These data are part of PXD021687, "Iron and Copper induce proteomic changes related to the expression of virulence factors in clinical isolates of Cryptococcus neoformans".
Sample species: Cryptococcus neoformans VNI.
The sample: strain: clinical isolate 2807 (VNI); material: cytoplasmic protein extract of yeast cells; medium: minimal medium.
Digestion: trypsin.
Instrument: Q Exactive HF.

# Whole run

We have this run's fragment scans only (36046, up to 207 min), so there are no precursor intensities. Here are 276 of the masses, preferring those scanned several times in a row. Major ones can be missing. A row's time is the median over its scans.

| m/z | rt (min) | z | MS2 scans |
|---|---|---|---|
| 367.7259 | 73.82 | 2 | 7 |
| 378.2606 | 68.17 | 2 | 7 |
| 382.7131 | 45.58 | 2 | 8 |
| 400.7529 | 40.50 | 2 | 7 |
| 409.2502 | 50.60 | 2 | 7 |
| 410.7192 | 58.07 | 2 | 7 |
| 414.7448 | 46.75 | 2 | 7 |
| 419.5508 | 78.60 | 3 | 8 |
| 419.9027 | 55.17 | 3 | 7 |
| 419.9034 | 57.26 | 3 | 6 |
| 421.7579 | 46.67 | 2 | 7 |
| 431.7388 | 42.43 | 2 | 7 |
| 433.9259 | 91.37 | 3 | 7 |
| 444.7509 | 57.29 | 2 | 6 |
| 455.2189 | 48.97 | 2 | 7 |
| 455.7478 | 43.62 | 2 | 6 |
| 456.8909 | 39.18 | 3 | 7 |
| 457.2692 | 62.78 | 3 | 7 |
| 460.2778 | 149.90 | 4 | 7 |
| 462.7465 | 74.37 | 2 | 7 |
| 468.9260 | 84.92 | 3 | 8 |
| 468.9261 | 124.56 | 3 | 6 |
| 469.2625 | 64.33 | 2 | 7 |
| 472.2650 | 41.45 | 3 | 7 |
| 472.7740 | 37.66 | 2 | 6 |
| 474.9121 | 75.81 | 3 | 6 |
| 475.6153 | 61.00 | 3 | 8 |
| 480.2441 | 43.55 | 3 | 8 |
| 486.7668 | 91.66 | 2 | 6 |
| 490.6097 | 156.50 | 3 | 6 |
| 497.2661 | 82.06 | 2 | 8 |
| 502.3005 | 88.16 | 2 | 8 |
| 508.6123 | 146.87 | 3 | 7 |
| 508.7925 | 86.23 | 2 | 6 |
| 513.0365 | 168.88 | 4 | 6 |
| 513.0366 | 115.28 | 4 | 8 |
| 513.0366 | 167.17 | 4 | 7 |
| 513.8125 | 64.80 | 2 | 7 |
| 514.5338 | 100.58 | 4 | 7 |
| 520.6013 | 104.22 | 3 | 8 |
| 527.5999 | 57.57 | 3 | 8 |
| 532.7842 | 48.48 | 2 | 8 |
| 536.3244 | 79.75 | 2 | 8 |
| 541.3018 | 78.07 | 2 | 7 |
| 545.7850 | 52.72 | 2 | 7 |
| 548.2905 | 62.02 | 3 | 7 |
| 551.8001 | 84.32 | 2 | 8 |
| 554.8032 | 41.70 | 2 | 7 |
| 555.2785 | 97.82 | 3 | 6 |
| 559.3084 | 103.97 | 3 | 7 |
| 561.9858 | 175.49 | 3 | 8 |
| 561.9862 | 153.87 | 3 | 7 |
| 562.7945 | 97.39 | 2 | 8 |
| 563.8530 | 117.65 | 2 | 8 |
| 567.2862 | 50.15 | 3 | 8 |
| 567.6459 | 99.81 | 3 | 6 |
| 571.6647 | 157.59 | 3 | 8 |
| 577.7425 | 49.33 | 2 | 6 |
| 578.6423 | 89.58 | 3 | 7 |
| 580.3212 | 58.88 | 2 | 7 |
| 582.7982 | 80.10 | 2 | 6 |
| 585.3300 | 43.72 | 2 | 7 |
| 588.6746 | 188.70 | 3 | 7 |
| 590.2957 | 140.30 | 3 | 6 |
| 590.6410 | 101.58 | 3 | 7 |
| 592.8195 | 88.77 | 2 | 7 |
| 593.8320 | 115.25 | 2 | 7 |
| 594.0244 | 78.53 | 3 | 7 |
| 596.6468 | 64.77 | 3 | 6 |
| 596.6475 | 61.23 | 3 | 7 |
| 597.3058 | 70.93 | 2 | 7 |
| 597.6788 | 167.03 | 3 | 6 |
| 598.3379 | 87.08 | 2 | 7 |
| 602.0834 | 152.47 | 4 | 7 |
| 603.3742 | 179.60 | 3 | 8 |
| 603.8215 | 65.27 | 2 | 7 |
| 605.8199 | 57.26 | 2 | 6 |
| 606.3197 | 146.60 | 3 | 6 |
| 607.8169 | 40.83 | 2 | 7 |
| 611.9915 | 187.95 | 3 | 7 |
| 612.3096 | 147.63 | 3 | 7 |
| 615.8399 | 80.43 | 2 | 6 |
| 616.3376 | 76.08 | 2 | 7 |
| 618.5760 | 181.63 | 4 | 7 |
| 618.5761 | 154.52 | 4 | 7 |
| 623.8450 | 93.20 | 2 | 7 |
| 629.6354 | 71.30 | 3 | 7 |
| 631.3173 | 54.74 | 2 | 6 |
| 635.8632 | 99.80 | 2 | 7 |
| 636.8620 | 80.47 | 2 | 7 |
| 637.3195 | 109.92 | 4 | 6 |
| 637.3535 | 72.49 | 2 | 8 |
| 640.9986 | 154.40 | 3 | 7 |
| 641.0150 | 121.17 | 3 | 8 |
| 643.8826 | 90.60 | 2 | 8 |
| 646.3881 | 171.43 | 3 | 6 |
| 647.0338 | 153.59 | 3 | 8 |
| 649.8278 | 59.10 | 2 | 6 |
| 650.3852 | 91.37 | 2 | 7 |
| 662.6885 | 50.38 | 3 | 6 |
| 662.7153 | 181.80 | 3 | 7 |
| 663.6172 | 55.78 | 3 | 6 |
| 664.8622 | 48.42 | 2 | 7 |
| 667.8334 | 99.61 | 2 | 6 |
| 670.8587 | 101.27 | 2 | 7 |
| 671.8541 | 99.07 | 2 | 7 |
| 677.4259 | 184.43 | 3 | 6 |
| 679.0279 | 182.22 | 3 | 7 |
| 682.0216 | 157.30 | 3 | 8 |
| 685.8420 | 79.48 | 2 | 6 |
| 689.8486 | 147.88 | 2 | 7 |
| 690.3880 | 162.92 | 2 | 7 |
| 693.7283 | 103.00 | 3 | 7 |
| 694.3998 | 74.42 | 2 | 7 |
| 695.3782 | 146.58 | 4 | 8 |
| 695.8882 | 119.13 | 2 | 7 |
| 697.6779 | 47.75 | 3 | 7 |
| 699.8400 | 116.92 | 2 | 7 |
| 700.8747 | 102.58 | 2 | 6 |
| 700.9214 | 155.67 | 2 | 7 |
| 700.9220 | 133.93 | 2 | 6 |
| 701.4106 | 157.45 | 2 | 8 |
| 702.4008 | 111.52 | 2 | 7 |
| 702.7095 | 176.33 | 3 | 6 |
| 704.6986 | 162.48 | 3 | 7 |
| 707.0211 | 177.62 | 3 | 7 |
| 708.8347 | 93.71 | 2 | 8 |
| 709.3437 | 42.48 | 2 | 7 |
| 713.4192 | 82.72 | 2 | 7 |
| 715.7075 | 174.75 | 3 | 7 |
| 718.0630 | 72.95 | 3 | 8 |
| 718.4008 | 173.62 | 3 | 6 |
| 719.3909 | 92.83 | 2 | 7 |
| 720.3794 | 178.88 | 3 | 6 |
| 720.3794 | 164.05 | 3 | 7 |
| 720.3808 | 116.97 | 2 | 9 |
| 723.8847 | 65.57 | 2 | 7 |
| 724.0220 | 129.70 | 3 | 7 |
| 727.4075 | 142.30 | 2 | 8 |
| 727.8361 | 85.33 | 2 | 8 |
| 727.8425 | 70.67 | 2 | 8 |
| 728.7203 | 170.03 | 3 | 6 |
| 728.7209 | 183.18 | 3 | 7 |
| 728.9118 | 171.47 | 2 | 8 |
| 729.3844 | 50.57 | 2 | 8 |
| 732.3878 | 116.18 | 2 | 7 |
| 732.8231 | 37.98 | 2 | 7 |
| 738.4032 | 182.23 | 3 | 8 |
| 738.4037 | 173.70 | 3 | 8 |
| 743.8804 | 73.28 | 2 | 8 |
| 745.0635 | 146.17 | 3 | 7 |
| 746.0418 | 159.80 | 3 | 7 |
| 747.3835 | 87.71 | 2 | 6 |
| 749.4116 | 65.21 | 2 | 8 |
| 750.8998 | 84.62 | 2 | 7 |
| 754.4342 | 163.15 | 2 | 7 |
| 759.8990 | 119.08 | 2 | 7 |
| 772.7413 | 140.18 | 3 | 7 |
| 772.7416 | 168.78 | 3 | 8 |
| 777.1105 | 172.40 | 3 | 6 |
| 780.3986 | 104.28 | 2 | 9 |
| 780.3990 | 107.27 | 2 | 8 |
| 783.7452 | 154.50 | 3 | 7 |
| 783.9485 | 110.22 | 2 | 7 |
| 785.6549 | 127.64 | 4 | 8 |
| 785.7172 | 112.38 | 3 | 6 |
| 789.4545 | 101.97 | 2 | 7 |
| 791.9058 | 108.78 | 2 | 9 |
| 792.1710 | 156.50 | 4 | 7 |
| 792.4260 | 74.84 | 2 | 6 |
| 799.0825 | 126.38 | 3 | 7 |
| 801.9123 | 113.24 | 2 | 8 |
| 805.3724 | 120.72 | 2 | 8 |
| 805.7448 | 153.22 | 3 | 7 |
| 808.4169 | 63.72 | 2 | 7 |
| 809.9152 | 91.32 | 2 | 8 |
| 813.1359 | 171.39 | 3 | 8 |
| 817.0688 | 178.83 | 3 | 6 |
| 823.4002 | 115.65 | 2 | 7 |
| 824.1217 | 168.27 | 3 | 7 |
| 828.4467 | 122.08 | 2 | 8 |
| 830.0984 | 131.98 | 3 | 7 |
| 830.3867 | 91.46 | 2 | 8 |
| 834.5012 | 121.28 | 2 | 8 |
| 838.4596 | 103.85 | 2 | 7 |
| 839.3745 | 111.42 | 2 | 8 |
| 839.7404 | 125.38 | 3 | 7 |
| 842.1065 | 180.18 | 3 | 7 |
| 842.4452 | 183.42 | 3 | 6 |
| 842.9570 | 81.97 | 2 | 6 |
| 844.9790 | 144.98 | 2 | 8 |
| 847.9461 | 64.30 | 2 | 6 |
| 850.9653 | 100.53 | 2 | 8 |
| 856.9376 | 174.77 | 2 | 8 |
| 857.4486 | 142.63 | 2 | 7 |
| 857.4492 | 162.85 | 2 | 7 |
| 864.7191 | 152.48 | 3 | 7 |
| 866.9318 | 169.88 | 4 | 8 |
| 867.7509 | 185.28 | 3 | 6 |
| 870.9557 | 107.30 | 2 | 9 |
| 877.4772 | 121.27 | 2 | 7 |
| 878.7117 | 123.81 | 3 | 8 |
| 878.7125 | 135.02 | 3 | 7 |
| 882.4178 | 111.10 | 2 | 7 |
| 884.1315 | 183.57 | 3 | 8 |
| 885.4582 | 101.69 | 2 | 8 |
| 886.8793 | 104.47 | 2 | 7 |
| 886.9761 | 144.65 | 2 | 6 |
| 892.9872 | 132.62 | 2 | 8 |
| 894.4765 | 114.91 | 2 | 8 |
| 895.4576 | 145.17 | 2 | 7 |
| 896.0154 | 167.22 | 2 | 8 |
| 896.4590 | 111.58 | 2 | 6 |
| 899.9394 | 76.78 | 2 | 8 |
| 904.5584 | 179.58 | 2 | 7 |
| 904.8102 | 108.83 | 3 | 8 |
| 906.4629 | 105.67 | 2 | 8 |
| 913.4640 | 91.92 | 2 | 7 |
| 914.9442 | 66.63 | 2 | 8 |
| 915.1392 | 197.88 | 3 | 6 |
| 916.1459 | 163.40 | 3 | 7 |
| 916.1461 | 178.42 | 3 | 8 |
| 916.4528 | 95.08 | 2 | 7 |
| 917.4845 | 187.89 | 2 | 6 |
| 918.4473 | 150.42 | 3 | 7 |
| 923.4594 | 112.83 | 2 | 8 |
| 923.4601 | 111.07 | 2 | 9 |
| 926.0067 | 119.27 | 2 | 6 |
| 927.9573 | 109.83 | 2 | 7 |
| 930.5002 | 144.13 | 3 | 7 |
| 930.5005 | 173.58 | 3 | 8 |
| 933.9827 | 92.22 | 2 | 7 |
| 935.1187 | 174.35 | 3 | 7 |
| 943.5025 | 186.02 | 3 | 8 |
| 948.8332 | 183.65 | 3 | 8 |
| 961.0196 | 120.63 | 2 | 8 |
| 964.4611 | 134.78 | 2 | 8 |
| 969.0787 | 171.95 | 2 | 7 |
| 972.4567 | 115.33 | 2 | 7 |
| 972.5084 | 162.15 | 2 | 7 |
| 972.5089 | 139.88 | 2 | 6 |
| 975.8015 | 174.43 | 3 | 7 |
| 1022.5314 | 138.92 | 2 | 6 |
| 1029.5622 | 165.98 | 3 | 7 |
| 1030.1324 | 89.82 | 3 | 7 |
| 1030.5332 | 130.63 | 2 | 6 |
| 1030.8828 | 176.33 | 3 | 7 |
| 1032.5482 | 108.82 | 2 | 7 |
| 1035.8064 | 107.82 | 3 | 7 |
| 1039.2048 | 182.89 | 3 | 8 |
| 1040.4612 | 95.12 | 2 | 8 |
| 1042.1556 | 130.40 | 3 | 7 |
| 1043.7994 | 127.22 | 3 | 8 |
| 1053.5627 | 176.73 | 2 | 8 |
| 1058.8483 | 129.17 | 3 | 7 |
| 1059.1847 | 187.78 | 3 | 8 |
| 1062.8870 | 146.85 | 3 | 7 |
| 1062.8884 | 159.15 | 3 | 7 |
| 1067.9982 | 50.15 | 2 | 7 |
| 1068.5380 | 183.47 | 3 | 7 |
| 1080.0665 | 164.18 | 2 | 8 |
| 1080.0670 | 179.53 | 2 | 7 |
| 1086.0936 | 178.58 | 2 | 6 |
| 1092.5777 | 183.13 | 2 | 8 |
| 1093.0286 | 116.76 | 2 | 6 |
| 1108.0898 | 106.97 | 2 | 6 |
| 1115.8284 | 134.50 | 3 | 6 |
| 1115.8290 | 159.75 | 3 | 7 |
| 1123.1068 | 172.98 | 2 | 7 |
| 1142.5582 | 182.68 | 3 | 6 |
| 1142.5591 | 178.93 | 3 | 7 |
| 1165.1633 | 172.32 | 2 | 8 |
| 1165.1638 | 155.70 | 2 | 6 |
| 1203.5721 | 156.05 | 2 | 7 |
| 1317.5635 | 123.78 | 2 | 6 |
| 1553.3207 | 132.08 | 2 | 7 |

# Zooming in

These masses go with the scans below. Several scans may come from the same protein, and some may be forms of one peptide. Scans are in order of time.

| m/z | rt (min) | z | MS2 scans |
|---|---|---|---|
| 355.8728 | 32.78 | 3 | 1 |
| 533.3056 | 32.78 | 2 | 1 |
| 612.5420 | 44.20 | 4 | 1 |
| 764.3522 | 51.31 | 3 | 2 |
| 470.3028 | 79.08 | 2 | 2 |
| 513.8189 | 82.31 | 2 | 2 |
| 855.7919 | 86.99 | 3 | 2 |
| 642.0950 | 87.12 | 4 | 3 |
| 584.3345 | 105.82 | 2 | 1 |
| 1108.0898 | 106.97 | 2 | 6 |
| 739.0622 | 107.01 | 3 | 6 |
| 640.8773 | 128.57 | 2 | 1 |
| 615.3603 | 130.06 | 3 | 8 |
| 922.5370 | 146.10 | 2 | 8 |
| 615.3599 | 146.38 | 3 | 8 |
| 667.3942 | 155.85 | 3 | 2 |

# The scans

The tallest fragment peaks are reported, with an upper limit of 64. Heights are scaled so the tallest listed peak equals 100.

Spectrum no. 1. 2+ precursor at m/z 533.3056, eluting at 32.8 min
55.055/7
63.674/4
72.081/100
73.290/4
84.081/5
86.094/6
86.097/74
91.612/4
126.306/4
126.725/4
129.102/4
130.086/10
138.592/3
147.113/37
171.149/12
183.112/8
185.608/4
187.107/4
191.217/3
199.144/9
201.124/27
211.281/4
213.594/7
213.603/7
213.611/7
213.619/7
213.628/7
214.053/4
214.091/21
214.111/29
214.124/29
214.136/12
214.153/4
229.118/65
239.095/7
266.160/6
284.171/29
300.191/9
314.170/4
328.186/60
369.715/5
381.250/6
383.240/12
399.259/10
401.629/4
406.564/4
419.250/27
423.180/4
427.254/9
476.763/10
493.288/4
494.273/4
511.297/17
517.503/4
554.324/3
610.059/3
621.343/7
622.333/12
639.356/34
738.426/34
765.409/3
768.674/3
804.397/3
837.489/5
Ion assignments:
147.113 y1
284.171 y2
383.240 y3
511.297 y4
639.356 y5
738.426 y6
369.715 y6 2+
837.489 y7
419.250 y7 2+
476.763 y8 2+
229.118 b2
328.186 b3
427.254 b4
129.102 y1-H2O
130.086 y1-NH3
266.160 y2-H2O
493.288 y4-H2O
494.273 y4-NH3
622.333 y5-NH3
765.409 b7-NH3
201.124 a2
300.191 a3
399.259 a4
171.149 internal VV-CO
199.144 internal VV
314.170 internal DVV
72.081 immonium V
84.081 immonium K-NH3
86.097 immonium L/I
Interpretation: LDVVQQVHK
Posterior probability: 0.99
From: Large subunit ribosomal protein L4e (CNAG_04762, J9W0B1)

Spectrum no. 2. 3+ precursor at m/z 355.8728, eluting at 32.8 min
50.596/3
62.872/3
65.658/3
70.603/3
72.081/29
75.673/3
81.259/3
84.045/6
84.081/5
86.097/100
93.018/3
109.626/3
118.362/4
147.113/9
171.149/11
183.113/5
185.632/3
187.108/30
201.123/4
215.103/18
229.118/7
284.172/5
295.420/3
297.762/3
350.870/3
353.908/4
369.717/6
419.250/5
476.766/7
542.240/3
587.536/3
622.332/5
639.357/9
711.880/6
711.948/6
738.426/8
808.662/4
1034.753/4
The same neutral mass as scan 1, in a different charge state and at about the same time. Shared peaks include scan 1's b2, y1, y2, y5, y6, y6 2+, y7 2+ and y8 2+.
Ion assignments:
147.113 y1
284.172 y2
639.357 y5
738.426 y6
369.717 y6 2+
419.250 y7 2+
476.766 y8 2+
229.118 b2
622.332 y5-NH3
201.123 a2
187.108 internal DV-CO
215.103 internal DV
72.081 immonium V
84.045 immonium Q-NH3
84.081 immonium K-NH3
86.097 immonium L/I
Interpretation: LDVVQQVHK
Posterior probability: 0.99
From: Large subunit ribosomal protein L4e (CNAG_04762, J9W0B1)

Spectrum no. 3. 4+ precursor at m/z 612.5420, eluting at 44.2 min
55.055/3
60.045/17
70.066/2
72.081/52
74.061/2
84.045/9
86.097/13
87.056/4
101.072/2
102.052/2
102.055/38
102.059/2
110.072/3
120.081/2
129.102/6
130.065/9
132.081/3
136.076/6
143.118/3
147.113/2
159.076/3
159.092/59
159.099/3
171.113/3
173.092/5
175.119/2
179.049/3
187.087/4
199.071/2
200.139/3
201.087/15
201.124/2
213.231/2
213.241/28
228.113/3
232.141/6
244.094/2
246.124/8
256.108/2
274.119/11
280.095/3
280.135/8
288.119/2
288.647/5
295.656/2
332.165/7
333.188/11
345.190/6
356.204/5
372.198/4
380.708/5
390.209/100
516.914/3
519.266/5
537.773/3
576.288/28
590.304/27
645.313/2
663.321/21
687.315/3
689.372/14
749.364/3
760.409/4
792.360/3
Ion assignments:
175.119 y1
232.141 y2
333.188 y3
390.209 y4
576.288 y5
288.647 y5 2+
663.321 y6
332.165 y6 2+
792.360 y7
687.315 y13 2+
356.204 b3
519.266 b4
590.304 b5
295.656 b5 2+
689.372 b6
345.190 b6 2+
760.409 b7
380.708 b7 2+
537.773 b10 2+
749.364 b14 2+
372.198 y4-H2O
280.135 y5-NH3 2+
645.313 y6-H2O
143.118 internal AV-CO
159.076 internal SA
171.113 internal AV
173.092 internal AE-CO
201.087 internal AE
244.094 internal EN
246.124 internal SW-CO
256.108 internal SW-H2O
274.119 internal SW
288.119 internal SAE
60.045 immonium S
72.081 immonium V
74.061 immonium T
84.045 immonium E-H2O
87.056 immonium N
101.072 immonium Q
102.055 immonium E
110.072 immonium H
136.076 immonium Y
159.092 immonium W
Interpretation: RQAYAVAENAGHQTSAESWGTGR
Posterior probability: 0.99
From: Large subunit ribosomal protein L4e (CNAG_04762, J9W0B1)

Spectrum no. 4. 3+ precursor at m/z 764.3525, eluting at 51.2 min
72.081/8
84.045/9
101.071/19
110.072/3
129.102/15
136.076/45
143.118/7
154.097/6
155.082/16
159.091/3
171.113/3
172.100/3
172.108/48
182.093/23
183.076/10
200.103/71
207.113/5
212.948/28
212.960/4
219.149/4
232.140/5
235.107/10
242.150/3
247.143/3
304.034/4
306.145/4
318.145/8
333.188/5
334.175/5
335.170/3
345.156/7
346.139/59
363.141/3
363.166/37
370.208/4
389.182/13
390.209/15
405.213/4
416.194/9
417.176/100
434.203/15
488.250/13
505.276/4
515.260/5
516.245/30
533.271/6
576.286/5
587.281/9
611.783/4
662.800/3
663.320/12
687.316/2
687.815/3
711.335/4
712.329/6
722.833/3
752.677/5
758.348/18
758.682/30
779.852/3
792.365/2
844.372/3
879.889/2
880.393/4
Against scan 3, the neutral mass is about 156.10 Da lighter. The peaks in common include scan 3's y2, y3, y4, y5, y6, y7 and y13 2+. Shifted by that mass: that scan's b3 to 200.103 (b2 here), b4 to 363.166 (b3 here), b5 to 434.203 (b4 here), b6 to 533.271 (b5 here).
Ion assignments:
232.140 y2
333.188 y3
390.209 y4
576.286 y5
663.320 y6
792.365 y7
687.316 y13 2+
722.833 y14 2+
779.852 y15 2+
844.372 y16 2+
879.889 y17 2+
200.103 b2
363.166 b3
434.203 b4
533.271 b5
182.093 b2-H2O
183.076 b2-NH3
345.156 b3-H2O
346.139 b3-NH3
416.194 b4-H2O
417.176 b4-NH3
515.260 b5-H2O
516.245 b5-NH3
587.281 b6-NH3
611.783 b12-H2O 2+
662.800 b13-NH3 2+
101.071 a1
172.108 a2
335.170 a3
505.276 a5
758.348 parent-H2O 3+
758.682 parent-NH3 3+
143.118 internal AV-CO
171.113 internal AV
207.113 internal AY-CO
235.107 internal AY
242.150 internal AVA
306.145 internal AYA
334.175 internal YAV
405.213 internal AYAV
72.081 immonium V
84.045 immonium E-H2O
110.072 immonium H
136.076 immonium Y
159.091 immonium W
687.815 y13 2+ isotope
880.393 y17 2+ isotope
Interpretation: QAYAVAENAGHQTSAESWGTGR
Posterior probability: 0.99
From: Large subunit ribosomal protein L4e (CNAG_04762, J9W0B1)

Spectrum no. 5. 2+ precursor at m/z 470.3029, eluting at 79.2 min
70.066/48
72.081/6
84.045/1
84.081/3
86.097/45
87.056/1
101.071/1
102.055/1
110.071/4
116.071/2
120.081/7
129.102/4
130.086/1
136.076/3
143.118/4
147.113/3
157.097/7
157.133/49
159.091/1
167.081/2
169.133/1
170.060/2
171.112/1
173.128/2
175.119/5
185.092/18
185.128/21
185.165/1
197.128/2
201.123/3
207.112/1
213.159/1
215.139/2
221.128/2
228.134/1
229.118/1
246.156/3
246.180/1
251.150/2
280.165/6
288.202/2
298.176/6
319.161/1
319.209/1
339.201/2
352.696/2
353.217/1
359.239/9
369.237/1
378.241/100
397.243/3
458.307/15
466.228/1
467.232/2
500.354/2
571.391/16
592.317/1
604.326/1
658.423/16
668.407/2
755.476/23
Ion assignments:
175.119 y1
246.156 y2
359.239 y3
458.307 y4
571.391 y5
658.423 y6
755.476 y7
378.241 y7 2+
185.128 b2
369.237 y7-H2O 2+
157.133 a2
157.097 internal PS-CO
167.081 internal PS-H2O
173.128 internal SL-CO
185.092 internal PS
185.165 internal LV-CO
201.123 internal SL
213.159 internal LV
280.165 internal LPS-H2O
298.176 internal LPS
397.243 internal PSLV
70.066 immonium P
72.081 immonium V
86.097 immonium L/I
Interpretation: ALPSLVLAR
Posterior probability: 0.99
From: Large subunit ribosomal protein L4e (CNAG_04762, J9W0B1)

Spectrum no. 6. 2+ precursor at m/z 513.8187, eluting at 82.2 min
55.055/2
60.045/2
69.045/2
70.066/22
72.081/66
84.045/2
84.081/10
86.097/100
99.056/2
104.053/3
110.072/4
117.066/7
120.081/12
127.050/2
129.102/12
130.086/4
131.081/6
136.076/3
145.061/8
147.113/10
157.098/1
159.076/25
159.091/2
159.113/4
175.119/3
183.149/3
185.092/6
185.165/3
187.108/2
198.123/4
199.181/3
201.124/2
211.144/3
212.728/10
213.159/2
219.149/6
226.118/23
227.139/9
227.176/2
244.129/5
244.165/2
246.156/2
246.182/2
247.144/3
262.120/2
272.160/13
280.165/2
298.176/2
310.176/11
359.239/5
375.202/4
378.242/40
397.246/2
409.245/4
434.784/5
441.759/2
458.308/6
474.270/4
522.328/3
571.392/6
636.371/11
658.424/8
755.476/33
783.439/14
Relative to scan 5, this peptide measures about 87.03 Da heavier. Shared peaks include that scan's y1, y2, y3, y4, y5, y6, y7 and y7 2+. Moved by the same mass: scan 5's b2 to 272.160 (b3 here).
Ion assignments:
175.119 y1
246.156 y2
359.239 y3
458.308 y4
571.392 y5
658.424 y6
755.476 y7
378.242 y7 2+
434.784 y8 2+
159.076 b2
272.160 b3
60.045 a1
131.081 a2
244.165 a3
157.098 internal PS-CO
183.149 internal LP-CO
185.092 internal PS
185.165 internal LV-CO
201.124 internal SL
211.144 internal LP
213.159 internal LV
280.165 internal LPS-H2O
298.176 internal LPS
397.246 internal PSLV
70.066 immonium P
72.081 immonium V
86.097 immonium L/I
Interpretation: SALPSLVLAR
Posterior probability: 0.99
From: Large subunit ribosomal protein L4e (CNAG_04762, J9W0B1)

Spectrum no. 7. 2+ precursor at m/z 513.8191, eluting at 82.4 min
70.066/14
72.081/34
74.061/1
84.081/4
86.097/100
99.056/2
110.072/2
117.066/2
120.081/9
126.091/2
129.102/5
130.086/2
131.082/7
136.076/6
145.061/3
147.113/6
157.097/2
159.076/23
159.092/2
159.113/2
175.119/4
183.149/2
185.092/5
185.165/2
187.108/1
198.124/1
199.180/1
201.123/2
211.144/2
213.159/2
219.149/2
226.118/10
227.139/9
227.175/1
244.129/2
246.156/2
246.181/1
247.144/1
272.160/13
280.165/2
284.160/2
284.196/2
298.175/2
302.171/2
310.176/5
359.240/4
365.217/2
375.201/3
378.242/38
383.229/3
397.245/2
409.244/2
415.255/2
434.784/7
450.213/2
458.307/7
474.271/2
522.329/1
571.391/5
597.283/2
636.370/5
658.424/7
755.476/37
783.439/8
Same precursor as scan 6 and at about the same time. Shared peaks include that scan's y2, y3, y4, y5, y6, y7, y7 2+ and y8 2+.
Ion assignments:
175.119 y1
246.156 y2
359.240 y3
458.307 y4
571.391 y5
658.424 y6
755.476 y7
378.242 y7 2+
434.784 y8 2+
159.076 b2
272.160 b3
131.082 a2
157.097 internal PS-CO
183.149 internal LP-CO
185.092 internal PS
185.165 internal LV-CO
201.123 internal SL
211.144 internal LP
213.159 internal LV
280.165 internal LPS-H2O
284.196 internal VLA
298.175 internal LPS
397.245 internal PSLV
70.066 immonium P
72.081 immonium V
86.097 immonium L/I
Interpretation: SALPSLVLAR
Posterior probability: 0.99
From: Large subunit ribosomal protein L4e (CNAG_04762, J9W0B1)

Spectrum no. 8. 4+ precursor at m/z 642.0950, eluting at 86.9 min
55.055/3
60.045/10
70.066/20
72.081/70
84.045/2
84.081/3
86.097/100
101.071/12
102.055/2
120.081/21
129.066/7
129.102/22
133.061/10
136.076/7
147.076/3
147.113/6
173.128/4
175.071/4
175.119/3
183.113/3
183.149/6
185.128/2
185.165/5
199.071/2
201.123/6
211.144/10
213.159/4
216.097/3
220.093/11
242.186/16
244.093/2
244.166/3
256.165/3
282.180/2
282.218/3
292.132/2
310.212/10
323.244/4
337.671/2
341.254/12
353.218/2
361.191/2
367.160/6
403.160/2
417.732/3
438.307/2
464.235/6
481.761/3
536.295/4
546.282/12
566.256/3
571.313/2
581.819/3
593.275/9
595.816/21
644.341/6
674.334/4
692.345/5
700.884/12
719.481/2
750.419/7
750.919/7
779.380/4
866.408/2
Ion assignments:
147.113 y1
464.235 y4
593.275 y5
692.345 y6
779.380 y7
866.408 y8
361.191 b6 2+
417.732 b7 2+
481.761 b8 2+
546.282 b9 2+
595.816 b10 2+
644.341 b11 2+
700.884 b12 2+
750.419 b13 2+
129.102 y1-H2O
674.334 y6-H2O
337.671 y6-H2O 2+
147.076 internal SS-CO
173.128 internal LS-CO
175.071 internal SS
183.113 internal LS-H2O
183.149 internal PL-CO
185.165 internal LV-CO
201.123 internal LS
211.144 internal PL
213.159 internal LV
310.212 internal VPL
536.295 internal HRIE
60.045 immonium S
70.066 immonium P
72.081 immonium V
84.045 immonium E-H2O
84.081 immonium K-NH3
86.097 immonium L/I
101.071 immonium Q
102.055 immonium E
750.919 b13 2+ isotope
Interpretation: GHRIEQIQEVPLVLSSSVESTEK
Posterior probability: 0.99
From: Large subunit ribosomal protein L4e (CNAG_04762, J9W0B1)

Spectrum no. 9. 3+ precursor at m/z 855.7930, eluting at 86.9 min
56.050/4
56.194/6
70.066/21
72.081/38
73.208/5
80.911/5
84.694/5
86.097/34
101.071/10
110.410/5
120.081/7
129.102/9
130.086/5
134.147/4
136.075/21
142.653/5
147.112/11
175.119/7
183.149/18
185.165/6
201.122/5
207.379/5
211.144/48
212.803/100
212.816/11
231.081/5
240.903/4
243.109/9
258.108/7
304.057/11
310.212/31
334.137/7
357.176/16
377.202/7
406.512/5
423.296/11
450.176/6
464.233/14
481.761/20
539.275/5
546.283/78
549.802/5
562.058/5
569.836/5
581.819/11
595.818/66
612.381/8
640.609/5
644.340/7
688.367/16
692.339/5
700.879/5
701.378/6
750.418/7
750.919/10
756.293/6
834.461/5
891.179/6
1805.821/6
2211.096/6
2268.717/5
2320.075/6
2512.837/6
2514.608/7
The same neutral mass as scan 8, in a different charge state and at about the same time. Shared peaks include that scan's b9 2+, b10 2+, b11 2+, b12 2+, b13 2+, y1, y4 and y6.
Ion assignments:
147.112 y1
377.202 y3
464.233 y4
692.339 y6
688.367 y13 2+
834.461 b7
481.761 b8 2+
546.283 b9 2+
595.818 b10 2+
644.340 b11 2+
700.879 b12 2+
750.418 b13 2+
129.102 y1-H2O
130.086 y1-NH3
183.149 internal PL-CO
201.122 internal LS
211.144 internal PL
258.108 internal EQ
310.212 internal VPL
357.176 internal QEV
423.296 internal PLVL
70.066 immonium P
72.081 immonium V
86.097 immonium L/I
101.071 immonium Q
701.378 b12 2+ isotope
750.919 b13 2+ isotope
Interpretation: GHRIEQIQEVPLVLSSSVESTEK
Posterior probability: 0.99
From: Large subunit ribosomal protein L4e (CNAG_04762, J9W0B1)

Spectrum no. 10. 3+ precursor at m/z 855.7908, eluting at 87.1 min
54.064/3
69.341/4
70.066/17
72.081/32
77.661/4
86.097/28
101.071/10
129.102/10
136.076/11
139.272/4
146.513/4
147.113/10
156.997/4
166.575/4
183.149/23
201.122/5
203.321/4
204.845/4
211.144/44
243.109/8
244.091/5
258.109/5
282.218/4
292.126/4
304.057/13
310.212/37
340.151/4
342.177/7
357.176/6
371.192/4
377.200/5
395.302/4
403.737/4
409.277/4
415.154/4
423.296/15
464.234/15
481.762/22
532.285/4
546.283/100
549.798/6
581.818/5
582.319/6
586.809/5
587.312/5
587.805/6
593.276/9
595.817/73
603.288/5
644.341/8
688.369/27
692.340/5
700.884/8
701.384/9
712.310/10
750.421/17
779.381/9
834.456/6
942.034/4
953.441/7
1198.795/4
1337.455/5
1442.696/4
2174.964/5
The same neutral mass as scan 8, at another charge and at about the same time. Shared peaks include scan 8's b11 2+, b12 2+, b13 2+, y1, y4, y5, y6 and y7.
Ion assignments:
147.113 y1
377.200 y3
464.234 y4
593.276 y5
692.340 y6
779.381 y7
953.441 y9
688.369 y13 2+
834.456 b7
481.762 b8 2+
546.283 b9 2+
595.817 b10 2+
644.341 b11 2+
700.884 b12 2+
750.421 b13 2+
129.102 y1-H2O
586.809 b10-H2O 2+
183.149 internal PL-CO
201.122 internal LS
211.144 internal PL
258.109 internal EQ
310.212 internal VPL
357.176 internal QEV
371.192 internal IEQ
409.277 internal VPLV
423.296 internal PLVL
70.066 immonium P
72.081 immonium V
86.097 immonium L/I
101.071 immonium Q
587.312 b10-H2O 2+ isotope
701.384 b12 2+ isotope
Interpretation: GHRIEQIQEVPLVLSSSVESTEK
Posterior probability: 0.99
From: Large subunit ribosomal protein L4e (CNAG_04762, J9W0B1)

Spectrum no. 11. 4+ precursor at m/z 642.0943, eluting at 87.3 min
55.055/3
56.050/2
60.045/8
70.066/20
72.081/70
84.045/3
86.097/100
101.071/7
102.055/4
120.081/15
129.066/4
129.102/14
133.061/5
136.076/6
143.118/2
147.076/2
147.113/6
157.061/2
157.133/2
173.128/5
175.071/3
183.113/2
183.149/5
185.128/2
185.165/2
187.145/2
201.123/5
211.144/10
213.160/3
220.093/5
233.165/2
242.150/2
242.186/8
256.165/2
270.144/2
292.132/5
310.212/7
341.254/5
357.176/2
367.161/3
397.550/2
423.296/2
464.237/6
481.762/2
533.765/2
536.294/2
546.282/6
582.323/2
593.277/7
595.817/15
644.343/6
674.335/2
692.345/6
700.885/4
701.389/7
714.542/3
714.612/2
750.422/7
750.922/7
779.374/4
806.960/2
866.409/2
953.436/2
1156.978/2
Same neutral mass as scan 10, in a different charge state and at about the same time. The peaks in common include that scan's b12 2+, b13 2+, y1, y4, y5, y6, y7 and y9.
Ion assignments:
147.113 y1
464.237 y4
593.277 y5
692.345 y6
779.374 y7
866.409 y8
953.436 y9
533.765 y10 2+
481.762 b8 2+
546.282 b9 2+
595.817 b10 2+
397.550 b10 3+
644.343 b11 2+
700.885 b12 2+
750.422 b13 2+
806.960 b14 2+
129.102 y1-H2O
674.335 y6-H2O
147.076 internal SS-CO
157.061 internal SS-H2O
173.128 internal LS-CO
175.071 internal SS
183.113 internal LS-H2O
183.149 internal PL-CO
185.165 internal LV-CO
201.123 internal LS
211.144 internal PL
213.160 internal LV
242.150 internal QI
310.212 internal VPL
357.176 internal QEV
423.296 internal PLVL
536.294 internal HRIE
60.045 immonium S
70.066 immonium P
72.081 immonium V
84.045 immonium E-H2O
86.097 immonium L/I
101.071 immonium Q
102.055 immonium E
701.389 b12 2+ isotope
750.922 b13 2+ isotope
Interpretation: GHRIEQIQEVPLVLSSSVESTEK
Posterior probability: 0.99
From: Large subunit ribosomal protein L4e (CNAG_04762, J9W0B1)

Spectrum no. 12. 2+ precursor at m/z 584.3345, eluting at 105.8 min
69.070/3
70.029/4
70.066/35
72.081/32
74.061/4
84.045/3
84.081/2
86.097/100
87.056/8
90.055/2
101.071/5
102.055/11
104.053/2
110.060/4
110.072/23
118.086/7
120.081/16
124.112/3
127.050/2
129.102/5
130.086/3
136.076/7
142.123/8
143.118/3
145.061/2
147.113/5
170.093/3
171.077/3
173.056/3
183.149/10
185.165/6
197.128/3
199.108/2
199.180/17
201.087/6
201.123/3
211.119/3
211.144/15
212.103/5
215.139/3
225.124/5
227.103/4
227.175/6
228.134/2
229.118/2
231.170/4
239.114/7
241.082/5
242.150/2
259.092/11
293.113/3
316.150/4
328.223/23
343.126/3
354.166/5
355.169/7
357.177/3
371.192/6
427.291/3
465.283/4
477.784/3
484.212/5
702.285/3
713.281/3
Ion assignments:
118.086 y1
231.170 y2
328.223 y3
427.291 y4
371.192 b3
225.124 b2-H2O
354.166 b3-NH3
215.139 a2
183.149 internal PL-CO
197.128 internal VP
201.123 internal EV-CO
211.144 internal PL
229.118 internal EV
242.150 internal QI
357.177 internal QEV
70.066 immonium P
72.081 immonium V
84.045 immonium E-H2O
86.097 immonium L/I
101.071 immonium Q
102.055 immonium E
Interpretation: IEQIQEVPLV
Posterior probability: 0.60
From: Large subunit ribosomal protein L4e (CNAG_04762, J9W0B1), if the peptide is right

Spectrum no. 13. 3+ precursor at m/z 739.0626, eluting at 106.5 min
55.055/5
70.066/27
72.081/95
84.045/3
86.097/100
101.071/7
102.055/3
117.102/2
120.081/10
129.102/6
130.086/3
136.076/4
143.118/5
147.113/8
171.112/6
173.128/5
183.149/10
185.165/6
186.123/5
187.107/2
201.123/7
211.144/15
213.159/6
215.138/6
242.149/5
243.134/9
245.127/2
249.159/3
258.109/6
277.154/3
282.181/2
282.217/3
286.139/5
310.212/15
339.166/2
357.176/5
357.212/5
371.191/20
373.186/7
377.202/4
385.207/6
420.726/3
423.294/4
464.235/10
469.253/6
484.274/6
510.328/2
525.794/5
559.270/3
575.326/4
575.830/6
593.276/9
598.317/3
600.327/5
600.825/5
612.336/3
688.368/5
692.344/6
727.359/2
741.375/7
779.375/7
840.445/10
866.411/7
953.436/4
Relative to scan 11, the neutral mass is about 350.18 Da lighter. Shared peaks include scan 11's y1, y4, y5, y6, y7, y8 and y9.
Ion assignments:
147.113 y1
377.202 y3
464.235 y4
593.276 y5
692.344 y6
779.375 y7
866.411 y8
953.436 y9
688.368 y13 2+
243.134 b2
371.191 b3
484.274 b4
612.336 b5
741.375 b6
840.445 b7
129.102 y1-H2O
130.086 y1-NH3
215.138 a2
173.128 internal LS-CO
183.149 internal PL-CO
185.165 internal LV-CO
187.107 internal SV
201.123 internal LS
211.144 internal PL
213.159 internal LV
242.149 internal QI
258.109 internal EQ
310.212 internal VPL
339.166 internal QEV-H2O
357.176 internal QEV
423.294 internal PLVL
510.328 internal PLVLS
70.066 immonium P
72.081 immonium V
84.045 immonium E-H2O
86.097 immonium L/I
101.071 immonium Q
102.055 immonium E
Interpretation: IEQIQEVPLVLSSSVESTEK
Posterior probability: 0.99
From: Large subunit ribosomal protein L4e (CNAG_04762, J9W0B1)

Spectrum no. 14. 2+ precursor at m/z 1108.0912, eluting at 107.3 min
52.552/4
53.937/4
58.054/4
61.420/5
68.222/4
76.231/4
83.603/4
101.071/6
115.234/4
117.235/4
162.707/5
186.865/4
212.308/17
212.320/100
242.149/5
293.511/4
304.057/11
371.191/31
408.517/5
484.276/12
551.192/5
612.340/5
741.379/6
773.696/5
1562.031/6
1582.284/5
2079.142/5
The same neutral mass as scan 13, in a different charge state. Recurring here: that scan's b3, b4, b5 and b6.
Ion assignments:
371.191 b3
484.276 b4
612.340 b5
741.379 b6
101.071 immonium Q
Interpretation: IEQIQEVPLVLSSSVESTEK
Posterior probability: 0.60
From: Large subunit ribosomal protein L4e (CNAG_04762, J9W0B1), if the peptide is right

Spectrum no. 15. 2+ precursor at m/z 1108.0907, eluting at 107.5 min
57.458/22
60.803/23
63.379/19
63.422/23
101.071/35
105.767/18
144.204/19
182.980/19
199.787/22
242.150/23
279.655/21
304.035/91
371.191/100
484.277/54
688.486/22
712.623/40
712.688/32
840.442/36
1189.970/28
Same neutral mass as scan 13, in a different charge state. Recurring here: that scan's b3, b4 and b7.
Ion assignments:
371.191 b3
484.277 b4
840.442 b7
101.071 immonium Q
Interpretation: IEQIQEVPLVLSSSVESTEK
Posterior probability: 0.60
From: Large subunit ribosomal protein L4e (CNAG_04762, J9W0B1), if the peptide is right

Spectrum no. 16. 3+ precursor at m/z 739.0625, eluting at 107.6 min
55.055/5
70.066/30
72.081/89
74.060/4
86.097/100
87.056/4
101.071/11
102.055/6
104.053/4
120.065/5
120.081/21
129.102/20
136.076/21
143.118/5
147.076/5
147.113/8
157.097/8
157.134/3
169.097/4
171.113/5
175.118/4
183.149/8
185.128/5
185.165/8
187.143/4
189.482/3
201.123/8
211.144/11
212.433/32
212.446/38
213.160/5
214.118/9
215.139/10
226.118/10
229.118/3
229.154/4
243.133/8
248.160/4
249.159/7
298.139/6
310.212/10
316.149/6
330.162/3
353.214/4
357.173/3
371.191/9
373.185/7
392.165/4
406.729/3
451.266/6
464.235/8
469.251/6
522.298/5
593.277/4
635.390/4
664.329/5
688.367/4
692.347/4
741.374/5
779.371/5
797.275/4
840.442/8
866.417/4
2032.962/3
The same precursor as scan 13. Recurring here: that scan's b7, y1, y4, y5, y6, y7, y8 and y13 2+.
Ion assignments:
147.113 y1
74.060 y1 2+
464.235 y4
593.277 y5
692.347 y6
779.371 y7
866.417 y8
688.367 y13 2+
243.133 b2
371.191 b3
741.374 b6
840.442 b7
129.102 y1-H2O
215.139 a2
183.149 internal PL-CO
185.165 internal LV-CO
201.123 internal LS
211.144 internal PL
213.160 internal LV
229.118 internal EV
298.139 internal SVE-H2O
310.212 internal VPL
316.149 internal SVE
357.173 internal QEV
70.066 immonium P
72.081 immonium V
86.097 immonium L/I
101.071 immonium Q
102.055 immonium E
Interpretation: IEQIQEVPLVLSSSVESTEK
Posterior probability: 0.98
From: Large subunit ribosomal protein L4e (CNAG_04762, J9W0B1)

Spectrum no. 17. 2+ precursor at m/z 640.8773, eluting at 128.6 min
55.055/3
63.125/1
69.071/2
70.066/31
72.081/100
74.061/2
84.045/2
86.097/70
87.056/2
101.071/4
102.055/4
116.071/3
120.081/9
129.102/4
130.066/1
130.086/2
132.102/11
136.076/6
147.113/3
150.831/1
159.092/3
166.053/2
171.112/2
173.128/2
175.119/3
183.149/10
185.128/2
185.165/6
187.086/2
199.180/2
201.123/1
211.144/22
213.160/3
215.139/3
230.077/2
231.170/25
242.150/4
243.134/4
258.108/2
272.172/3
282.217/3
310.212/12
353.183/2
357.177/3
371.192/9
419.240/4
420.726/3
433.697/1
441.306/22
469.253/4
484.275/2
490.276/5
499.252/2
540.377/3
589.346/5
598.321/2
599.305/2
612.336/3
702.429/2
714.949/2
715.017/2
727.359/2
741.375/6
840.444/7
Against scan 16, the neutral mass is about 934.43 Da lighter. Shared peaks include that scan's b2, b3, b6 and b7.
Ion assignments:
132.102 y1
231.170 y2
441.306 y4
540.377 y5
243.134 b2
371.192 b3
484.275 b4
612.336 b5
741.375 b6
840.444 b7
213.160 y2-H2O
353.183 b3-H2O
215.139 a2
183.149 internal PL-CO
211.144 internal PL
242.150 internal QI
258.108 internal EQ
310.212 internal VPL
357.177 internal QEV
499.252 internal EQIQ
70.066 immonium P
72.081 immonium V
84.045 immonium E-H2O
86.097 immonium L/I
101.071 immonium Q
102.055 immonium E
Interpretation: IEQIQEVPLVL
Posterior probability: 0.99
From: Large subunit ribosomal protein L4e (CNAG_04762, J9W0B1)

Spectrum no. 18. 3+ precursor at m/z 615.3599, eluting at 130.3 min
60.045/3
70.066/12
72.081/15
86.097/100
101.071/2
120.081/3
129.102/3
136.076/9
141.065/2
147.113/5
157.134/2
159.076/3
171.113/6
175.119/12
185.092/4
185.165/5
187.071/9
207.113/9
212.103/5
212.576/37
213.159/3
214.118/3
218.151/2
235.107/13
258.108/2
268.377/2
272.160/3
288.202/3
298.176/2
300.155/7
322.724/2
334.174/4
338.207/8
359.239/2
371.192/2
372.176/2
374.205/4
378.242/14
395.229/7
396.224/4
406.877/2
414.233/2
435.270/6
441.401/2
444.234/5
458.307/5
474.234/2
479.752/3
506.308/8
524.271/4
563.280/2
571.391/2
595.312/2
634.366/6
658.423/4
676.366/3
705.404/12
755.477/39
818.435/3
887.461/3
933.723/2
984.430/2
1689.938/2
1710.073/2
Compared with scan 7, the neutral mass is about 817.43 Da heavier. Shared peaks include that scan's y1, y3, y4, y5, y6, y7 and y7 2+.
Ion assignments:
175.119 y1
359.239 y3
458.307 y4
571.391 y5
658.423 y6
755.477 y7
378.242 y7 2+
235.107 b2
334.174 b3
563.280 b6
676.366 b7
818.435 b9
474.234 b5-H2O
887.461 b10-H2O
207.113 a2
141.065 internal AS-H2O
159.076 internal AS
171.113 internal AV
185.092 internal PS
185.165 internal LV-CO
213.159 internal LV
272.160 internal SAL
298.176 internal LPS
60.045 immonium S
70.066 immonium P
72.081 immonium V
86.097 immonium L/I
136.076 immonium Y
Interpretation: YAVASALAASALPSLVLAR
Posterior probability: 0.99
From: Large subunit ribosomal protein L4e (CNAG_04762, J9W0B1)

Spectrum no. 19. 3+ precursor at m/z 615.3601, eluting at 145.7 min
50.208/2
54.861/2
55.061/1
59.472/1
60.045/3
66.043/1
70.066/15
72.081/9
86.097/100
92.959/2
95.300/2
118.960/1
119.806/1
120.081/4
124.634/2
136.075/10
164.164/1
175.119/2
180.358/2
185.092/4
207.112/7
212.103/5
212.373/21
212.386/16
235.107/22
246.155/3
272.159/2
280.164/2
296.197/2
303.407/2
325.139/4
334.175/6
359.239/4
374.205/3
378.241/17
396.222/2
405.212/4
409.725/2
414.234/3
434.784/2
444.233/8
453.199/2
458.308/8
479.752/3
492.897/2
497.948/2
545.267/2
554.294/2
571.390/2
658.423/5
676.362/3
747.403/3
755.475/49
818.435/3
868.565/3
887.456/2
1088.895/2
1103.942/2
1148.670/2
Same precursor as scan 18, but 15 min later. Shared peaks include that scan's b9, y1, y3, y4, y5, y6, y7 and y7 2+.
Ion assignments:
175.119 y1
246.155 y2
359.239 y3
458.308 y4
571.390 y5
658.423 y6
755.475 y7
378.241 y7 2+
868.565 y8
434.784 y8 2+
235.107 b2
334.175 b3
405.212 b4
676.362 b7
747.403 b8
818.435 b9
545.267 b6-H2O
887.456 b10-H2O
207.112 a2
185.092 internal PS
272.159 internal SAL
60.045 immonium S
70.066 immonium P
72.081 immonium V
86.097 immonium L/I
136.075 immonium Y
Interpretation: YAVASALAASALPSLVLAR
Posterior probability: 0.99
From: Large subunit ribosomal protein L4e (CNAG_04762, J9W0B1)

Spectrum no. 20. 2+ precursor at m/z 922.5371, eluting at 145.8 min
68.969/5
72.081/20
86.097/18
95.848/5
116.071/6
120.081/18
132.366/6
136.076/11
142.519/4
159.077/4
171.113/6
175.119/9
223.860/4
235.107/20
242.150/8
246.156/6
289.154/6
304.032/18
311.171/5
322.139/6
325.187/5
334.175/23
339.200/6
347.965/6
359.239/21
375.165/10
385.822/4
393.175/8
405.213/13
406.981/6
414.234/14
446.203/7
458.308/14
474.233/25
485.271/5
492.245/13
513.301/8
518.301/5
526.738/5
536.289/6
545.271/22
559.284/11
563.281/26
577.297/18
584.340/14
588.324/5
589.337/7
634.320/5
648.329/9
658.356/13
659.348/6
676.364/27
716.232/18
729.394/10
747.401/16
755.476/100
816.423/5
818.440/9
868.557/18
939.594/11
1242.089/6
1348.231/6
Same neutral mass as scan 19, at another charge and at about the same time. Shared peaks include that scan's b8, b9, y1, y2, y3, y4, y7 and y8.
Ion assignments:
175.119 y1
246.156 y2
359.239 y3
458.308 y4
755.476 y7
868.557 y8
939.594 y9
235.107 b2
334.175 b3
405.213 b4
492.245 b5
563.281 b6
676.364 b7
747.401 b8
818.440 b9
474.233 b5-H2O
545.271 b6-H2O
658.356 b7-H2O
729.394 b8-H2O
159.077 internal AS
171.113 internal AV
242.150 internal AVA
72.081 immonium V
86.097 immonium L/I
136.076 immonium Y
Interpretation: YAVASALAASALPSLVLAR
Posterior probability: 0.99
From: Large subunit ribosomal protein L4e (CNAG_04762, J9W0B1)

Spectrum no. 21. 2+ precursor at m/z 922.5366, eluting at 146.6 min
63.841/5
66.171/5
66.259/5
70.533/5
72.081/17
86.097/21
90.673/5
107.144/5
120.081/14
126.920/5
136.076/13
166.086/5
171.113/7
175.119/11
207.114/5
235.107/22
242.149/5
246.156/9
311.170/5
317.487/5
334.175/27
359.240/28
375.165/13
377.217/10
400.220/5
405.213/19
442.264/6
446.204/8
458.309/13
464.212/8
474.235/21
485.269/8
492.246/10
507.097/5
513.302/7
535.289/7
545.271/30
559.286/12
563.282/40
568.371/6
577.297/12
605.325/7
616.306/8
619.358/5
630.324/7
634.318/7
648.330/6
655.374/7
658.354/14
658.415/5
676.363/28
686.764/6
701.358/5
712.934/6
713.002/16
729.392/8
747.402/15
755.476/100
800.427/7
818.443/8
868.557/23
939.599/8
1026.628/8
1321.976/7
Same neutral mass as scan 19, at another charge. Recurring here: scan 19's b8, b9, y1, y2, y3, y4, y7 and y8.
Ion assignments:
175.119 y1
246.156 y2
359.240 y3
458.309 y4
755.476 y7
868.557 y8
939.599 y9
1026.628 y10
235.107 b2
334.175 b3
405.213 b4
492.246 b5
563.282 b6
676.363 b7
747.402 b8
818.443 b9
474.235 b5-H2O
545.271 b6-H2O
658.354 b7-H2O
729.392 b8-H2O
800.427 b9-H2O
207.114 a2
377.217 a4
535.289 a6
171.113 internal AV
242.149 internal AVA
72.081 immonium V
86.097 immonium L/I
136.076 immonium Y
Interpretation: YAVASALAASALPSLVLAR
Posterior probability: 0.99
From: Large subunit ribosomal protein L4e (CNAG_04762, J9W0B1)

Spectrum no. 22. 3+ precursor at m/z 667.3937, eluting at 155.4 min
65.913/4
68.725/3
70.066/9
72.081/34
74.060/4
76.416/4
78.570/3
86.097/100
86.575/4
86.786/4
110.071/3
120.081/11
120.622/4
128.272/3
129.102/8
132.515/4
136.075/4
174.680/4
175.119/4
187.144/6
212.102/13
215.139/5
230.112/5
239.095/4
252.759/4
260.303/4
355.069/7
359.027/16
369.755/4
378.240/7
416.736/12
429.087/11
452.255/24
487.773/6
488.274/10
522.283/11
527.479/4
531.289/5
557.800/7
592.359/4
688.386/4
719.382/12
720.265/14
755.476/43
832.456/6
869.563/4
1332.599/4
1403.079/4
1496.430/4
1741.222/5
Compared with scan 20, this peptide measures about 156.10 Da heavier. The peaks in common include that scan's y1 and y7. Moved by the same mass: that scan's b6 to 719.382 (b7 here).
Ion assignments:
175.119 y1
755.476 y7
378.240 y7 2+
719.382 b7
416.736 b8 2+
452.255 b9 2+
487.773 b10 2+
531.289 b11 2+
522.283 b11-H2O 2+
557.800 b12-H2O 2+
212.102 internal ASA-H2O
230.112 internal ASA
70.066 immonium P
72.081 immonium V
86.097 immonium L/I
136.075 immonium Y
Interpretation: RYAVASALAASALPSLVLAR
Posterior probability: 0.90
From: Large subunit ribosomal protein L4e (CNAG_04762, J9W0B1)

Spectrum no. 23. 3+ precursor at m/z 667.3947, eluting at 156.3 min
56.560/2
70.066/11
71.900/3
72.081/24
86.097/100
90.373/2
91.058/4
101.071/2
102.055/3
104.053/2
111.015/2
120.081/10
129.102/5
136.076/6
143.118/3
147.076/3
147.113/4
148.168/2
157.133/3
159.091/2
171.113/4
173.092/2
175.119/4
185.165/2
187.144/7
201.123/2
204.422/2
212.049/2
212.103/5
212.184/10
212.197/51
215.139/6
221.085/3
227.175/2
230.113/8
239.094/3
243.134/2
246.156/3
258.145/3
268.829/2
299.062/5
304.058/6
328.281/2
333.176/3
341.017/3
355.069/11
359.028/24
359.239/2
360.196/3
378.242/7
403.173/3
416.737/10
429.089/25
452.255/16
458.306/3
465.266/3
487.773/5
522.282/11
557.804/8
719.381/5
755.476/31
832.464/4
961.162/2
Same precursor as scan 22. Shared peaks include scan 22's b7, b8 2+, b9 2+, b10 2+, y1, y7 and y7 2+.
Ion assignments:
175.119 y1
246.156 y2
359.239 y3
458.306 y4
755.476 y7
378.242 y7 2+
719.381 b7
360.196 b7 2+
832.464 b8
416.737 b8 2+
452.255 b9 2+
487.773 b10 2+
522.282 b11-H2O 2+
557.804 b12-H2O 2+
143.118 internal AV-CO
171.113 internal AV
201.123 internal SL
212.103 internal ASA-H2O
230.113 internal ASA
258.145 internal VAS
70.066 immonium P
72.081 immonium V
86.097 immonium L/I
136.076 immonium Y
Interpretation: RYAVASALAASALPSLVLAR
Posterior probability: 0.90
From: Large subunit ribosomal protein L4e (CNAG_04762, J9W0B1)

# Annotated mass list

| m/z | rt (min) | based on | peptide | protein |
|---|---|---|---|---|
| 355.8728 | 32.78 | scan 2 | LDVVQQVHK | Large subunit ribosomal protein L4e (J9W0B1) |
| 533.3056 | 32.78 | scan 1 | LDVVQQVHK | Large subunit ribosomal protein L4e (J9W0B1) |
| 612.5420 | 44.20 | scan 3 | RQAYAVAENAGHQTSAESWGTGR | Large subunit ribosomal protein L4e (J9W0B1) |
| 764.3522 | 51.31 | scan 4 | QAYAVAENAGHQTSAESWGTGR | Large subunit ribosomal protein L4e (J9W0B1) |
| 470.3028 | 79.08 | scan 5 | ALPSLVLAR | Large subunit ribosomal protein L4e (J9W0B1) |
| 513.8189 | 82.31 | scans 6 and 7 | SALPSLVLAR | Large subunit ribosomal protein L4e (J9W0B1) |
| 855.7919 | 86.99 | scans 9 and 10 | GHRIEQIQEVPLVLSSSVESTEK | Large subunit ribosomal protein L4e (J9W0B1) |
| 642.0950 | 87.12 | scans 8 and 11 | GHRIEQIQEVPLVLSSSVESTEK | Large subunit ribosomal protein L4e (J9W0B1) |
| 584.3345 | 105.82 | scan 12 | IEQIQEVPLV (uncertain) | Large subunit ribosomal protein L4e (J9W0B1), if the peptide is right |
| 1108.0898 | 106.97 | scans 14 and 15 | IEQIQEVPLVLSSSVESTEK (uncertain) | Large subunit ribosomal protein L4e (J9W0B1), if the peptide is right |
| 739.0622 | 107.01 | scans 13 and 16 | IEQIQEVPLVLSSSVESTEK | Large subunit ribosomal protein L4e (J9W0B1) |
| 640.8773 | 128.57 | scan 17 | IEQIQEVPLVL | Large subunit ribosomal protein L4e (J9W0B1) |
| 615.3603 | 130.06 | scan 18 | YAVASALAASALPSLVLAR | Large subunit ribosomal protein L4e (J9W0B1) |
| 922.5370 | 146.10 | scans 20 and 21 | YAVASALAASALPSLVLAR | Large subunit ribosomal protein L4e (J9W0B1) |
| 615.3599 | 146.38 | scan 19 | YAVASALAASALPSLVLAR | Large subunit ribosomal protein L4e (J9W0B1) |
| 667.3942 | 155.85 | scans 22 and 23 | RYAVASALAASALPSLVLAR | Large subunit ribosomal protein L4e (J9W0B1) |

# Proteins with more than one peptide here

- Scans 1, 2, 3, 4, 5, 6, 7, 8, 9, 10, 11, 13, 16, 17, 18, 19, 20, 21, 22 and 23: 10 peptides of Large subunit ribosomal protein L4e (CNAG_04762, J9W0B1). These scans cover residues 32-40, 47-69 and 119-161 of its 363 residues. Scans 12, 14 and 15 may belong here too.